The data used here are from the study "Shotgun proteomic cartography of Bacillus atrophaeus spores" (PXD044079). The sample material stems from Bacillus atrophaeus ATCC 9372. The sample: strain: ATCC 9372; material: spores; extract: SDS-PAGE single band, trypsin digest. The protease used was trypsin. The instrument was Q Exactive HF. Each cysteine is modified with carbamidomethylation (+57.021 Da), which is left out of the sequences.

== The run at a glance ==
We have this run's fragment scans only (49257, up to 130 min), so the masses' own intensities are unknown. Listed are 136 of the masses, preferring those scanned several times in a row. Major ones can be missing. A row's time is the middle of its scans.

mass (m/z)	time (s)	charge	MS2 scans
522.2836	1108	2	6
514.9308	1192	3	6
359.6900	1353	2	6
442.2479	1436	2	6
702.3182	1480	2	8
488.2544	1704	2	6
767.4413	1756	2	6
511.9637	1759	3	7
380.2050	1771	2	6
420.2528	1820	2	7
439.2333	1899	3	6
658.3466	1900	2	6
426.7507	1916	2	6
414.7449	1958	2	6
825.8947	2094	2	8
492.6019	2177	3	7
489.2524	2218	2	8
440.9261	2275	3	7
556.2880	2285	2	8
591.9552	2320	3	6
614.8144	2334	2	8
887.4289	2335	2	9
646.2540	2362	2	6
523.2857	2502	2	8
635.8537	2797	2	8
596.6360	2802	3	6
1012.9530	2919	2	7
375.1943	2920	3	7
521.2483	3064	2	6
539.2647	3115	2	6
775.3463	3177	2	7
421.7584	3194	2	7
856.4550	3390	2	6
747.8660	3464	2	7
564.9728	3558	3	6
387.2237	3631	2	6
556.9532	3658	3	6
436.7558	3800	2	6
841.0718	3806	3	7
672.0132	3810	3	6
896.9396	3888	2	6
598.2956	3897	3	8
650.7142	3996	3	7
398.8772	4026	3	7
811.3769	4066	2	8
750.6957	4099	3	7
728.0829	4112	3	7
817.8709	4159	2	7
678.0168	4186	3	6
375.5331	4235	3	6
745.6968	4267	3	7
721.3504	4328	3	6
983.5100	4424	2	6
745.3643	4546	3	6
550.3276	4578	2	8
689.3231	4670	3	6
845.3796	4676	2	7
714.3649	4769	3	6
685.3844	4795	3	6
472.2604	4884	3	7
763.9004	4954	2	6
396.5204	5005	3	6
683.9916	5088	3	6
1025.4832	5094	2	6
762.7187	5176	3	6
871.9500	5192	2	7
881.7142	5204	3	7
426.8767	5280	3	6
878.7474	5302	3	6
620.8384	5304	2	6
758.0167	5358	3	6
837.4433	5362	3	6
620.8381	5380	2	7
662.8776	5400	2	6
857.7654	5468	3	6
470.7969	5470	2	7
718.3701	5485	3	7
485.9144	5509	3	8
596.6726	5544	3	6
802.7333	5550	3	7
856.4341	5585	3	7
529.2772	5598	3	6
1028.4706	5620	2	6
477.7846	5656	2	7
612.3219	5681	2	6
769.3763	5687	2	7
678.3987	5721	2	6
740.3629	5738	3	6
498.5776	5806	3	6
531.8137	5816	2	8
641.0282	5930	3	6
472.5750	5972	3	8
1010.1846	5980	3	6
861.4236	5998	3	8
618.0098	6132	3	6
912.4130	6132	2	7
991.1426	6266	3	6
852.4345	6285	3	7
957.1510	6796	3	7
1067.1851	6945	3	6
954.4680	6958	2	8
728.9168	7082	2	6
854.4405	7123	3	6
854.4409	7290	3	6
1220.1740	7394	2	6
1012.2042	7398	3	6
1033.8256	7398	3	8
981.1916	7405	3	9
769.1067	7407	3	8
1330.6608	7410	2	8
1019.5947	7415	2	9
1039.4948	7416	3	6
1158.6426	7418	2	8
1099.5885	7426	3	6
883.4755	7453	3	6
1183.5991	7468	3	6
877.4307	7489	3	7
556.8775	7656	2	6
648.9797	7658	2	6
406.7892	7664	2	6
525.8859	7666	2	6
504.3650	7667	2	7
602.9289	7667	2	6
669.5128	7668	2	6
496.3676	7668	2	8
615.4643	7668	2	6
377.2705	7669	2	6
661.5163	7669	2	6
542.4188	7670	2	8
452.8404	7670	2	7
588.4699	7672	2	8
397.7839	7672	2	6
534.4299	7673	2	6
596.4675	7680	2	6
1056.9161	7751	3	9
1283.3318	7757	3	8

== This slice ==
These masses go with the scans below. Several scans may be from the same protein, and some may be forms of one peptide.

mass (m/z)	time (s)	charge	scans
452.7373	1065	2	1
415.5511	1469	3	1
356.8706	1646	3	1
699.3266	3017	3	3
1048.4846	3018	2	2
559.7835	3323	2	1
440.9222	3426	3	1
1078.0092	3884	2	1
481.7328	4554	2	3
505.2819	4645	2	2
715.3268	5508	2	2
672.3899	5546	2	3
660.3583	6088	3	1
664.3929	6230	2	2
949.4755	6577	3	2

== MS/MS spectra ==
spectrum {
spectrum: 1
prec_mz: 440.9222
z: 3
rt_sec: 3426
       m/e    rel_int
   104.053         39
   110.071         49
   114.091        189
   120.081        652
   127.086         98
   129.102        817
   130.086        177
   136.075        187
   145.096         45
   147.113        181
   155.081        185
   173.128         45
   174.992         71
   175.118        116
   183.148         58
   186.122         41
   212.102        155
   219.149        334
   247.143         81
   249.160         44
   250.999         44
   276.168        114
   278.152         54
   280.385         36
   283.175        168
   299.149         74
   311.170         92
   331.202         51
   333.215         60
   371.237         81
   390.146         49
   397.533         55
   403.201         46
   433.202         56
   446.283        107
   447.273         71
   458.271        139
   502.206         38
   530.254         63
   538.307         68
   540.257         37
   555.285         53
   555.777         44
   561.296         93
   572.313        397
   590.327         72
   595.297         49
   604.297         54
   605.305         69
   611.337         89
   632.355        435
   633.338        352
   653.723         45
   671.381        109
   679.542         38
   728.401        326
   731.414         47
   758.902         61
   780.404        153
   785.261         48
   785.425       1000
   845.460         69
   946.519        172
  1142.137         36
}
Peak labels: 147.11 y(1) +K, 333.22 y(3) +SV, 632.36 y(6) +GEL, 845.46 y(8) +NV, 946.52 y(9) +T, 611.34 y(11)++ +FK, 247.14 b(2) +VF, 590.33 b(5) +KTN, 129.10 y(1)-H2O, 130.09 y(1)-NH3, 458.27 b(4)-H2O, 572.31 b(5)-H2O, 671.38 b(6)-H2O, 728.40 b(7)-H2O, 219.15 a(2), 120.08 immonium F
Best candidate: VFKTNVGELSVK - 99%

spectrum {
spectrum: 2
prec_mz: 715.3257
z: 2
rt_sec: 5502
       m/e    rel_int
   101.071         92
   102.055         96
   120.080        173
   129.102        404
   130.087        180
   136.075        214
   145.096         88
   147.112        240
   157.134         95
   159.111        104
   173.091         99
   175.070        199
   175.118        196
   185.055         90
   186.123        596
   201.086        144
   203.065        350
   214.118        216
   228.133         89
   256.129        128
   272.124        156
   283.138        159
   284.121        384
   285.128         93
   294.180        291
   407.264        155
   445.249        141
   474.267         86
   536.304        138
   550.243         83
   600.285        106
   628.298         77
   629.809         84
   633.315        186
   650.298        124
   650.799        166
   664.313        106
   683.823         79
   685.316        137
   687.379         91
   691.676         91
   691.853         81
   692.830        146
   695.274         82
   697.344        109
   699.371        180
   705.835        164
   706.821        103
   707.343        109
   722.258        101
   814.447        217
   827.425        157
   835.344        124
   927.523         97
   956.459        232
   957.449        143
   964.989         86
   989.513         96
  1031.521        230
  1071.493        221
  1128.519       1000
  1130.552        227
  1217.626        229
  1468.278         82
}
Peak labels: 147.11 y(1) +K, 294.18 y(2) +F, 407.26 y(3) +I, 536.30 y(4) +E, 699.37 y(5) +Y, 827.43 y(6) +Q, 956.46 y(7) +E, 1071.49 y(8) +D, 1128.52 y(9) +G, 203.07 b(2) +DS, 129.10 y(1)-H2O, 130.09 y(1)-NH3, 185.06 b(2)-H2O, 284.12 b(3)-H2O, 175.07 a(2), 272.12 internal VGD, 101.07 immonium Q, 102.06 immonium E, 120.08 immonium F, 136.08 immonium Y
Best candidate: DSVGDEQYEIFK - 99%

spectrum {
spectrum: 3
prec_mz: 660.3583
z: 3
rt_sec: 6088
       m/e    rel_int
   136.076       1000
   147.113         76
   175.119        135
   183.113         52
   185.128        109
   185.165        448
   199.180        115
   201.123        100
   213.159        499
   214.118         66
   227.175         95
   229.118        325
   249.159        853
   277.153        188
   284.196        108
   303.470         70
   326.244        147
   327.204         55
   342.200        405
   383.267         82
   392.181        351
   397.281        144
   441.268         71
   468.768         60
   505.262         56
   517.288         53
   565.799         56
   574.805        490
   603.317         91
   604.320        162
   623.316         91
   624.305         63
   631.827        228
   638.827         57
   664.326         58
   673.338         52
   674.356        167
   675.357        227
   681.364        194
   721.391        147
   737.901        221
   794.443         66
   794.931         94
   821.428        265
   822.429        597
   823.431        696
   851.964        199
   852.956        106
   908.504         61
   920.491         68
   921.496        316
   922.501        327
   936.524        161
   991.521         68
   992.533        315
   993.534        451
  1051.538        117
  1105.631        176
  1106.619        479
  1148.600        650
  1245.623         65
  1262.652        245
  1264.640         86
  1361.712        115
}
Peak labels: 175.12 y(1) +R, 721.39 y(6), 936.52 y(8) +SK, 468.77 y(8)++, 1051.54 y(9) +D, 1148.60 y(10) +P, 574.81 y(10)++, 1262.65 y(11) +N, 631.83 y(11)++, 1361.71 y(12) +V, 681.36 y(12)++, 737.90 y(13)++ +I, 794.44 y(14)++ +L, 851.96 y(15)++ +D, 908.50 y(16)++ +L, 277.15 b(2) +YL, 392.18 b(3) +D, 505.26 b(4) +L, 565.80 y(10)-H2O++, 1245.62 y(11)-NH3, 623.32 y(11)-NH3++, 249.16 a(2), 185.13 internal IA, 185.17 internal IV-CO, 199.18 internal LI-CO, 201.12 internal LD-CO, 213.16 internal IV, 214.12 internal VN, 227.18 internal LI, 229.12 internal LD, 326.24 internal LIV, 327.20 internal IVN, 342.20 internal LDL, 441.27 internal DLIV, 136.08 immonium Y
Best candidate: YLDLIVNPDSKNTFIAR - 99%

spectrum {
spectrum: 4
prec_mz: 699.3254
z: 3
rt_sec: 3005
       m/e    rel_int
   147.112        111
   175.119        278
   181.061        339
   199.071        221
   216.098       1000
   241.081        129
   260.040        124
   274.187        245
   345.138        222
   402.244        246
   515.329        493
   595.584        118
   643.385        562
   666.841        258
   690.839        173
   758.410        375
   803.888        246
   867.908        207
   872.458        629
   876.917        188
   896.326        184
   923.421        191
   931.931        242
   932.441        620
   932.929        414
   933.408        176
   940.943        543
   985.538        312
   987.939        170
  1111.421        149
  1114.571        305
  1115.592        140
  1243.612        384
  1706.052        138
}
Peak labels: 175.12 y(1) +R, 274.19 y(2) +V, 402.24 y(3) +Q, 515.33 y(4) +L, 643.39 y(5) +Q, 758.41 y(6) +D, 872.46 y(7) +N, 985.54 y(8) +L, 1114.57 y(9) +E, 1243.61 y(10) +E, 690.84 y(11)++ +H, 940.94 y(15)++, 216.10 b(2) +SQ, 345.14 b(3) +E, 1111.42 b(9), 867.91 y(14)-NH3++, 931.93 y(15)-H2O++, 932.44 y(15)-NH3++, 199.07 b(2)-NH3
Best candidate: SQEEQNHEELNDQLQVR - 99%

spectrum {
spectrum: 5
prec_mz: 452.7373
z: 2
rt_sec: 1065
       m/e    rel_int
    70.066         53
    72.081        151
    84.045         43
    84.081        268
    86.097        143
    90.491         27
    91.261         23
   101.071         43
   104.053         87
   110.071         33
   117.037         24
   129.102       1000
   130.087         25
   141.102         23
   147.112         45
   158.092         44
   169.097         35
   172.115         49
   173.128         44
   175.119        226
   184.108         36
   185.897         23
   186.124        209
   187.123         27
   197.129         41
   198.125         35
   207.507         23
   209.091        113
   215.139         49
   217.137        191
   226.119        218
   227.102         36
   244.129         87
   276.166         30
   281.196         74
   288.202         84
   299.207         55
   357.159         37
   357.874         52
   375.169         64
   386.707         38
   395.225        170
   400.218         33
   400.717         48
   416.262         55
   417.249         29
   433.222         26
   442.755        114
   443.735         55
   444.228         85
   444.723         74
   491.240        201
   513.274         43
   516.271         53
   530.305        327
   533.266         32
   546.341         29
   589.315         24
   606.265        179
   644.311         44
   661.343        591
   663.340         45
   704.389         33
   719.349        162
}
Peak labels: 175.12 y(1) +R, 288.20 y(2) +L, 416.26 y(3) +Q, 530.31 y(4) +N, 661.34 y(5) +M, 395.23 y(6)++ +K, 244.13 b(2) +DK, 375.17 b(3) +M, 158.09 y(1)-NH3, 513.27 y(4)-NH3, 386.71 y(6)-NH3++, 226.12 b(2)-H2O, 227.10 b(2)-NH3, 357.16 b(3)-H2O, 443.74 precursor-H2O++, 444.23 precursor-NH3++, 84.05 immonium Q-NH3, 84.08 immonium K-NH3, 86.10 immonium L/I, 101.07 immonium Q, 104.05 immonium M
Best candidate: DKMNQLR - 99%

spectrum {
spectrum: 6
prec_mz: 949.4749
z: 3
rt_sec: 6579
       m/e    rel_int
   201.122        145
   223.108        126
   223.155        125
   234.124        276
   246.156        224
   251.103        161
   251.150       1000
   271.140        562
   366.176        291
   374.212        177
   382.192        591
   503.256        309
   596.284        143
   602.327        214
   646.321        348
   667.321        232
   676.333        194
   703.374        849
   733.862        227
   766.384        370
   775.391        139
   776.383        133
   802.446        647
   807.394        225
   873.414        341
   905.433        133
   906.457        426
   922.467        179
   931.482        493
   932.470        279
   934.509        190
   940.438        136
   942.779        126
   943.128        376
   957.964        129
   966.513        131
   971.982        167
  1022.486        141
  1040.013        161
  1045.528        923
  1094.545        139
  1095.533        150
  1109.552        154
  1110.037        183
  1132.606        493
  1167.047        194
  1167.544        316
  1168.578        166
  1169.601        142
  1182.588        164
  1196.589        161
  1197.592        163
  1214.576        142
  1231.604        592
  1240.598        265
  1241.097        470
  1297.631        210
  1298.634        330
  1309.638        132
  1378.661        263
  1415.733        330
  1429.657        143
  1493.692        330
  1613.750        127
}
Peak labels: 246.16 y(2) +AR, 374.21 y(3) +Q, 503.26 y(4) +E, 602.33 y(5) +V, 703.37 y(6) +T, 802.45 y(7) +V, 931.48 y(8) +E, 1045.53 y(9) +N, 1231.60 y(10) +W, 1378.66 y(11) +F, 1493.69 y(12) +D, 1040.01 y(18)++, 1182.59 y(21)++ +DAV, 1297.63 y(23)++ +MV, 251.15 b(2) +LH, 382.19 b(3) +M, 596.28 b(5) +VD, 667.32 b(6) +A, 766.38 b(7) +V, 1094.55 b(10) +KEA, 733.86 b(14)++, 807.39 b(15)++ +F, 1214.58 y(10)-NH3, 223.16 a(2), 943.13 precursor-NH3+++, 201.12 internal VT
Best candidate: LHMVDAVKEATGVDFWNEVTVEQAR at M+2 - 99%

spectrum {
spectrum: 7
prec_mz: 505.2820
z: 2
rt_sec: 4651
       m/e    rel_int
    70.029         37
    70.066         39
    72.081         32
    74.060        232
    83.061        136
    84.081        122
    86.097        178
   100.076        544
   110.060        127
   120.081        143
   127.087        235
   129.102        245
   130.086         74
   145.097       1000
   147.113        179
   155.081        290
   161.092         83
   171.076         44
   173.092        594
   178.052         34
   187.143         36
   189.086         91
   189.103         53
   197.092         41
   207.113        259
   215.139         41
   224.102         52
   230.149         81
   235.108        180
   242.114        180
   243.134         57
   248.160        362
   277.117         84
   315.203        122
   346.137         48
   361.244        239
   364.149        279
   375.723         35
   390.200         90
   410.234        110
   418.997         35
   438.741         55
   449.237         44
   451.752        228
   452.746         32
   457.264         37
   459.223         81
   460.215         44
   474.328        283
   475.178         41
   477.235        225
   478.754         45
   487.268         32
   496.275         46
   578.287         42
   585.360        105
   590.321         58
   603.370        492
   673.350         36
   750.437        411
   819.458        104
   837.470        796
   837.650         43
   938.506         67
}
Peak labels: 147.11 y(1) +K, 248.16 y(2) +T, 361.24 y(3) +L, 474.33 y(4) +L, 603.37 y(5) +E, 750.44 y(6) +F, 375.72 y(6)++, 837.47 y(7) +S, 173.09 b(2) +AT, 129.10 y(1)-H2O, 130.09 y(1)-NH3, 230.15 y(2)-H2O, 585.36 y(5)-H2O, 819.46 y(7)-H2O, 410.23 y(7)-H2O++, 155.08 b(2)-H2O, 242.11 b(3)-H2O, 145.10 a(2), 496.28 precursor-H2O++, 161.09 internal TS-CO, 171.08 internal TS-H2O, 187.14 internal LT-CO, 189.09 internal TS, 207.11 internal SF-CO, 215.14 internal LT, 235.11 internal SF, 243.13 internal EL, 277.12 internal FE, 346.14 internal SFE-H2O, 364.15 internal SFE, 390.20 internal FEL, 457.26 internal ELLT, 477.24 internal SFEL, 74.06 immonium T, 84.08 immonium K-NH3, 86.10 immonium L/I, 120.08 immonium F
Best candidate: ATSFELLTK - 99%

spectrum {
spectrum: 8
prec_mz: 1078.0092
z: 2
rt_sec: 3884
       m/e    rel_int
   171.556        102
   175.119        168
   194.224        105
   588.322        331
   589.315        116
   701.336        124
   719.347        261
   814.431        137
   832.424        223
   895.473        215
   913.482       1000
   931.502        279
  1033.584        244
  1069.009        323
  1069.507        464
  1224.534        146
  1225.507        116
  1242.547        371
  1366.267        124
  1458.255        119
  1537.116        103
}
Peak labels: 175.12 y(1) +R, 588.32 y(4) +QRE, 913.48 y(7) +PID, 1242.55 b(11), 895.47 y(7)-H2O, 1224.53 b(11)-H2O, 1225.51 b(11)-NH3, 1069.01 precursor-H2O++, 1069.51 precursor-NH3++
Best candidate: EHANAFTELNDPIDQRER - 60%

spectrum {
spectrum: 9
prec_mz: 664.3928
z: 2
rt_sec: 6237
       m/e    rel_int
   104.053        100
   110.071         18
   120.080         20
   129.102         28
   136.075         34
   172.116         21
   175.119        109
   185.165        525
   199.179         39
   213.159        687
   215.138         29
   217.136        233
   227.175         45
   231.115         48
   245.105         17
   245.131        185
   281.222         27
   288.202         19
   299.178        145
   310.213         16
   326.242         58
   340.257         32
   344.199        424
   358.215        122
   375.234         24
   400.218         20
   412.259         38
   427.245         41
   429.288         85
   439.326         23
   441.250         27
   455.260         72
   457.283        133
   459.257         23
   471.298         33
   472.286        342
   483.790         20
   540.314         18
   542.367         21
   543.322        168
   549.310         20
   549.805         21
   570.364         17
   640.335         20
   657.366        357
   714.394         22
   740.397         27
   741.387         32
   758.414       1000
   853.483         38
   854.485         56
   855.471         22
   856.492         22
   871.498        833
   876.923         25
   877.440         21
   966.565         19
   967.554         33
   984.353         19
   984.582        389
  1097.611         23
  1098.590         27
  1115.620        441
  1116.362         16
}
Peak labels: 175.12 y(1) +R, 288.20 y(2) +I, 375.23 y(3) +S, 472.29 y(4) +P, 543.32 y(5) +A, 657.37 y(6) +N, 758.41 y(7) +T, 871.50 y(8) +L, 984.58 y(9) +L, 1115.62 y(10) +M, 213.16 b(2) +LV, 344.20 b(3) +M, 457.28 b(4) +L, 570.36 b(5) +L, 856.49 b(8) +TNA, 455.26 y(4)-NH3, 640.34 y(6)-NH3, 740.40 y(7)-H2O, 741.39 y(7)-NH3, 853.48 y(8)-H2O, 427.25 y(8)-H2O++, 966.57 y(9)-H2O, 967.55 y(9)-NH3, 483.79 y(9)-H2O++, 1097.61 y(10)-H2O, 1098.59 y(10)-NH3, 549.31 y(10)-H2O++, 549.81 y(10)-NH3++, 185.17 a(2), 429.29 a(4), 199.18 internal LL-CO, 215.14 internal LT, 217.14 internal ML-CO, 227.18 internal LL, 231.12 internal VM, 245.13 internal ML, 358.22 internal MLL, 400.22 internal LTNA, 104.05 immonium M
Best candidate: LVMLLTNAPSIR - 99%

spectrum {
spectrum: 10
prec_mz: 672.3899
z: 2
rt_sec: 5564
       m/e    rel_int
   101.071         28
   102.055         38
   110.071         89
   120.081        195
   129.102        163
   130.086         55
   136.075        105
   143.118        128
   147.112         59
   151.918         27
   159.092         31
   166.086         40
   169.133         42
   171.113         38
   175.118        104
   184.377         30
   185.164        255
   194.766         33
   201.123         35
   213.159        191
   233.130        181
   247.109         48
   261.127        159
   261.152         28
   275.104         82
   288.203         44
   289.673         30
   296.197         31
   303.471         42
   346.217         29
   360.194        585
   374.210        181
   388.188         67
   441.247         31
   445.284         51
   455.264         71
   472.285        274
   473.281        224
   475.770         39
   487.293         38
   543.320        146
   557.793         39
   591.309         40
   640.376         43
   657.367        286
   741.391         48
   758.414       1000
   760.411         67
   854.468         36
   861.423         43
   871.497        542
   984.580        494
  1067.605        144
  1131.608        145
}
Relative to scan 9, this peptide measures about 15.99 Da heavier. The peaks in common include scan 9's y(1), y(2), y(4), y(5), y(6), y(7), y(8) and y(9). Shifted by that mass: scan 9's b(3) to 360.19, b(4) to 473.28, y(10) to 1131.61.
Peak labels: 175.12 y(1) +R, 288.20 y(2) +I, 472.29 y(4) +PS, 543.32 y(5) +A, 657.37 y(6) +N, 758.41 y(7) +T, 871.50 y(8) +L, 984.58 y(9) +L, 1131.61 y(10) +M[Oxidation], 213.16 b(2) +LV, 360.19 b(3) +M[Oxidation], 473.28 b(4) +L, 741.39 y(7)-NH3, 557.79 y(10)-NH3++, 296.20 b(3)-CH4SO, 455.26 b(4)-H2O, 854.47 b(8)-H2O, 185.16 a(2), 445.28 a(4), 201.12 internal SI, 233.13 internal M[Oxidation]L-CO, 247.11 internal VM[Oxidation], 261.13 internal M[Oxidation]L, 374.21 internal M[Oxidation]LL
Best candidate: LVM[Oxidation]LLTNAPSIR - 99%

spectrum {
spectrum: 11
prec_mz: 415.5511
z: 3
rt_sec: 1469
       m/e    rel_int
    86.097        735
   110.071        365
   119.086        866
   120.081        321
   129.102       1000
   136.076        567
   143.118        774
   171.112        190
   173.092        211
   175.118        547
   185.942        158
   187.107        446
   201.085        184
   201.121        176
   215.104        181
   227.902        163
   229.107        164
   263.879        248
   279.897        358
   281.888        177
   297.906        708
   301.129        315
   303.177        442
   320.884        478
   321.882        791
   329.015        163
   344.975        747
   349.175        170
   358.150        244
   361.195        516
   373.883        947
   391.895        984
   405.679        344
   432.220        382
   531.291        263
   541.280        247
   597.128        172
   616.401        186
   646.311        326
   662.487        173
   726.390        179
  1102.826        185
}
Peak labels: 175.12 y(1) +R, 303.18 y(2) +Q, 432.22 y(3) +E, 531.29 y(4) +V, 646.31 y(5) +D, 361.20 y(9)+++, 301.13 b(2) +YH, 358.15 b(3) +G, 86.10 immonium L/I, 110.07 immonium H, 136.08 immonium Y
Best candidate: YHGLKDVEQR - 99%

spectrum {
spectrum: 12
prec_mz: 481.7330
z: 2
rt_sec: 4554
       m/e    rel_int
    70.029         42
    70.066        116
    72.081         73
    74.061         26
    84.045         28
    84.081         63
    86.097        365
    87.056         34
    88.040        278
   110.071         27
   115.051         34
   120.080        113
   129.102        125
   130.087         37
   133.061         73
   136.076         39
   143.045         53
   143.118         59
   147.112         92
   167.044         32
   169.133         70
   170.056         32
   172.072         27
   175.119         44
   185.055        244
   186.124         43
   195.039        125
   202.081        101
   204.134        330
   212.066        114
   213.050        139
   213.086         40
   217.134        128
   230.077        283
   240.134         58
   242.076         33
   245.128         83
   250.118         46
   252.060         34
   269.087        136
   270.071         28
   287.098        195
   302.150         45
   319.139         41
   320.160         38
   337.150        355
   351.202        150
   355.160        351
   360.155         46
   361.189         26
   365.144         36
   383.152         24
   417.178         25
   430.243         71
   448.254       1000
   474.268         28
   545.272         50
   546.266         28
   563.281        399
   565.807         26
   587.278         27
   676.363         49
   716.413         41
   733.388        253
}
Peak labels: 147.11 y(1) +K, 204.13 y(2) +G, 351.20 y(3) +F, 448.25 y(4) +P, 563.28 y(5) +D, 676.36 y(6) +I, 733.39 y(7) +G, 230.08 b(2) +DN, 287.10 b(3) +G, 129.10 y(1)-H2O, 130.09 y(1)-NH3, 186.12 y(2)-H2O, 430.24 y(4)-H2O, 545.27 y(5)-H2O, 212.07 b(2)-H2O, 213.05 b(2)-NH3, 269.09 b(3)-H2O, 270.07 b(3)-NH3, 383.15 b(4)-NH3, 88.04 a(1), 202.08 a(2), 172.07 internal NG, 213.09 internal DP, 217.13 internal PF-CO, 245.13 internal PF, 302.15 internal PFG, 360.16 internal DPF, 417.18 internal DPFG, 70.07 immonium P, 84.08 immonium K-NH3, 86.10 immonium L/I, 87.06 immonium N, 120.08 immonium F
Best candidate: DNGIDPFGK - 99%

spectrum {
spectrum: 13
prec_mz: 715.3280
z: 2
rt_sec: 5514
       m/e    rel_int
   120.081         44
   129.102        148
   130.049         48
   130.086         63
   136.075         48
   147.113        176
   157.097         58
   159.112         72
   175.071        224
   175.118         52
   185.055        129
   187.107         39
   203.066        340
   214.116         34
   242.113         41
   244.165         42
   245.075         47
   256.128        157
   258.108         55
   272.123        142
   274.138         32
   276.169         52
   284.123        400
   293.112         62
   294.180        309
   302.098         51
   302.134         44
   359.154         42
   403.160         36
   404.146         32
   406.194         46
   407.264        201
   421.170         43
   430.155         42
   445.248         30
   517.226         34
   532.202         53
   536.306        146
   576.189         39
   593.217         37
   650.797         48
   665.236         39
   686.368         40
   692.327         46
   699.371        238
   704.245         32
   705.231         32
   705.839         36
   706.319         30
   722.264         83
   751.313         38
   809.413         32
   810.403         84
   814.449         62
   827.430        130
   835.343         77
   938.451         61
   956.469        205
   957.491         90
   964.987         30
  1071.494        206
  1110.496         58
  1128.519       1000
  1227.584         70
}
The same precursor as scan 2 and at about the same time. The peaks in common include scan 2's y(2), y(3), y(4), y(5), y(6), y(7), y(8) and y(9).
Peak labels: 147.11 y(1) +K, 294.18 y(2) +F, 407.26 y(3) +I, 536.31 y(4) +E, 699.37 y(5) +Y, 827.43 y(6) +Q, 956.47 y(7) +E, 1071.49 y(8) +D, 1128.52 y(9) +G, 1227.58 y(10) +V, 203.07 b(2) +DS, 302.13 b(3) +V, 359.15 b(4) +G, 129.10 y(1)-H2O, 130.09 y(1)-NH3, 276.17 y(2)-H2O, 809.41 y(6)-H2O, 810.40 y(6)-NH3, 938.45 y(7)-H2O, 185.06 b(2)-H2O, 284.12 b(3)-H2O, 175.07 a(2), 274.14 a(3), 706.32 precursor-H2O++, 157.10 internal VG, 159.11 internal SV-CO, 187.11 internal SV, 245.08 internal DE, 258.11 internal EQ, 272.12 internal VGD, 293.11 internal YE, 302.10 internal GDE, 403.16 internal EQY-H2O, 406.19 internal YEI, 421.17 internal EQY, 430.16 internal GDEQ, 120.08 immonium F, 136.08 immonium Y
Best candidate: DSVGDEQYEIFK - 99%

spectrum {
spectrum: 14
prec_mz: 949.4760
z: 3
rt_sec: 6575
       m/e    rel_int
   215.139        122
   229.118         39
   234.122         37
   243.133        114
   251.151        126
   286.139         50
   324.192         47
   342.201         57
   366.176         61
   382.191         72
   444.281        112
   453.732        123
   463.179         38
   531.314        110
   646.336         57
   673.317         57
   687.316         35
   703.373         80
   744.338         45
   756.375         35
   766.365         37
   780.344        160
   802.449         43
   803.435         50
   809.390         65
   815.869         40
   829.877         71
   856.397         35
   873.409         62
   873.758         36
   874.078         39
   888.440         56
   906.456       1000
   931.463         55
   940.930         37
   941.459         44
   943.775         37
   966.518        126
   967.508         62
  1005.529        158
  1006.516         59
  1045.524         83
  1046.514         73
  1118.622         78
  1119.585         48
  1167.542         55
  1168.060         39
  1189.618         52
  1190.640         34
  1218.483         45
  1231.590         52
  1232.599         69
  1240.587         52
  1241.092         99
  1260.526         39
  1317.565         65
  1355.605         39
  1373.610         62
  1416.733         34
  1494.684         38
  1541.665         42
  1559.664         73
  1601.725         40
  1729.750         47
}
Peak labels: 703.37 y(6), 802.45 y(7) +V, 1045.52 y(9) +NE, 1231.59 y(10) +W, 251.15 b(2) +LH, 382.19 b(3) +M, 1005.53 b(9)-H2O, 1006.52 b(9)-NH3, 1232.60 y(10) M+1
Best candidate: LHMVDAVKEATGVDFWNEVTVEQAR at M+2 - 80% or LHMVDAVKEATGVDFWN[Deamidated]EVTVEQAR at M+1 - 5%
The 1 Da shift has two readings: isotope or deamidation.

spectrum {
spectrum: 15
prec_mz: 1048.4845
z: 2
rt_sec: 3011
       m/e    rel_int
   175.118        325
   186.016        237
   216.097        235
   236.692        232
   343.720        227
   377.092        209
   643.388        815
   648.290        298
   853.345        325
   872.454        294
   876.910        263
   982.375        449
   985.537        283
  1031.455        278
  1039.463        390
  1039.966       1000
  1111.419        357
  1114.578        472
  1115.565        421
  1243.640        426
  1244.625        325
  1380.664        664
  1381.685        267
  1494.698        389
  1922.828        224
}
The same neutral mass as scan 4, at another charge and at about the same time. Recurring here: that scan's b(2), b(9), y(1), y(5), y(7), y(8) and y(9).
Peak labels: 175.12 y(1) +R, 643.39 y(5), 872.45 y(7) +ND, 985.54 y(8) +L, 1114.58 y(9) +E, 1243.64 y(10) +E, 1380.66 y(11) +H, 1494.70 y(12) +N, 216.10 b(2) +SQ, 853.35 b(7), 982.38 b(8) +E, 1111.42 b(9) +E, 1039.46 precursor-H2O++, 1039.97 precursor-NH3++
Best candidate: SQEEQNHEELNDQLQVR - 99%

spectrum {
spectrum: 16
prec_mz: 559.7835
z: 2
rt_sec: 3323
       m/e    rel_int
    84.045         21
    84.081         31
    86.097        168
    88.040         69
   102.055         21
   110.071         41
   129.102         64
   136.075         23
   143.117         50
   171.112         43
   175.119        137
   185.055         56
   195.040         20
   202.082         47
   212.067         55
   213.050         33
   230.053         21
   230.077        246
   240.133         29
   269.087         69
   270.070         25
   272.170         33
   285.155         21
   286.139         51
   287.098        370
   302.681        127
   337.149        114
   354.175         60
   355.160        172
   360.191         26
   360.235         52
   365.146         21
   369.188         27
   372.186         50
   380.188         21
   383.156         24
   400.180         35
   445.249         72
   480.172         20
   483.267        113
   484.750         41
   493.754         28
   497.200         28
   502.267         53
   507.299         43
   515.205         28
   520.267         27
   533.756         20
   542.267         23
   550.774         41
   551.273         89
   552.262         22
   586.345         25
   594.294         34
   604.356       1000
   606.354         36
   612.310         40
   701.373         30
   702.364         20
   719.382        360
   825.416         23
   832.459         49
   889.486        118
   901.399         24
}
Against scan 12, this peptide measures about 156.10 Da heavier. Recurring here: that scan's b(2) and b(3). Moved by the same mass: scan 12's y(2) to 360.24 (y(3) here), y(3) to 507.30 (y(4) here), y(4) to 604.36 (y(5) here), y(5) to 719.38 (y(6) here), y(6) to 832.46 (y(7) here).
Peak labels: 175.12 y(1) +R, 360.24 y(3) +GK, 507.30 y(4) +F, 604.36 y(5) +P, 302.68 y(5)++, 719.38 y(6) +D, 360.19 y(6)++, 832.46 y(7) +I, 889.49 y(8) +G, 445.25 y(8)++, 502.27 y(9)++ +N, 230.08 b(2) +DN, 287.10 b(3) +G, 400.18 b(4) +I, 515.21 b(5) +D, 701.37 y(6)-H2O, 702.36 y(6)-NH3, 493.75 y(9)-NH3++, 212.07 b(2)-H2O, 213.05 b(2)-NH3, 269.09 b(3)-H2O, 270.07 b(3)-NH3, 383.16 b(4)-NH3, 497.20 b(5)-H2O, 88.04 a(1), 202.08 a(2), 372.19 a(4), 550.77 precursor-H2O++, 551.27 precursor-NH3++, 143.12 internal GI-CO, 171.11 internal GI, 285.16 internal NGI, 286.14 internal GID, 84.08 immonium K-NH3, 86.10 immonium L/I
Best candidate: DNGIDPFGKR - 99%

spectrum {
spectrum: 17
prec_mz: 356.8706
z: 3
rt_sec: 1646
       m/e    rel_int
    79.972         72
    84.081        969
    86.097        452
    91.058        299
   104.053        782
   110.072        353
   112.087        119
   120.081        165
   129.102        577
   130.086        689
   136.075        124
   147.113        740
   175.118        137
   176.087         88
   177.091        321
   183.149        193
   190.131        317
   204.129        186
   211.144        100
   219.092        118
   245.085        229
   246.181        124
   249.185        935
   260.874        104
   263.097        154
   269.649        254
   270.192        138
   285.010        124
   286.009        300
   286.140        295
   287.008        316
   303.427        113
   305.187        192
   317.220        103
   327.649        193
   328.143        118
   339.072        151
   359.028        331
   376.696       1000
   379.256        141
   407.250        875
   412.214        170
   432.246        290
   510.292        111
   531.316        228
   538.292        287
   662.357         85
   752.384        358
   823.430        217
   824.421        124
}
Peak labels: 147.11 y(1) +K, 246.18 y(2) +V, 317.22 y(3) +A, 432.25 y(4) +D, 531.32 y(5) +V, 662.36 y(6) +M, 270.19 b(2) +RL, 407.25 b(3) +H, 204.13 b(3)++, 538.29 b(4) +M, 269.65 b(4)++, 752.38 b(6) +VD, 376.70 b(6)++, 823.43 b(7) +A, 412.21 b(7)++, 129.10 y(1)-H2O, 130.09 y(1)-NH3, 379.26 a(3), 286.14 internal VDA, 84.08 immonium K-NH3, 86.10 immonium L/I, 104.05 immonium M, 110.07 immonium H, 112.09 immonium R-NH3
Best candidate: RLHMVDAVK - 99%

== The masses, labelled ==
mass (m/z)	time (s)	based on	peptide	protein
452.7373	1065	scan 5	DKMNQLR	lysS
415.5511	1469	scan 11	YHGLKDVEQR	lysS
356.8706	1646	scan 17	RLHMVDAVK	lysS
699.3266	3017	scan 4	SQEEQNHEELNDQLQVR	lysS
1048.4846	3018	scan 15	SQEEQNHEELNDQLQVR	lysS
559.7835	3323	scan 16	DNGIDPFGKR	lysS
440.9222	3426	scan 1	VFKTNVGELSVK	lysS
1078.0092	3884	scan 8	EHANAFTELNDPIDQRER (uncertain)	lysS, if the peptide is right
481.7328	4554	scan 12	DNGIDPFGK	lysS
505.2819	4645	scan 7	ATSFELLTK	lysS
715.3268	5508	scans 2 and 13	DSVGDEQYEIFK	lysS
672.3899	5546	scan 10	LVM[Oxidation]LLTNAPSIR	lysS
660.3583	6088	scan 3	YLDLIVNPDSKNTFIAR	lysS
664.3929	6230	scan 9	LVMLLTNAPSIR	lysS
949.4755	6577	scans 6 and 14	LHMVDAVKEATGVDFWNEVTVEQAR at M+2	lysS

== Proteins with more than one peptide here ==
- Scans 1, 2, 3, 4, 5, 6, 7, 9, 10, 11, 12, 13, 14, 15, 16 and 17: 12 peptides of Lysine--tRNA ligase (lysS, A0ABN3ZEX4). These scans cover residues 2-18, 20-36, 99-110, 124-144, 153-162, 167-183, 322-347 and 477-488 of its 499 residues. Scan 8 may belong here too.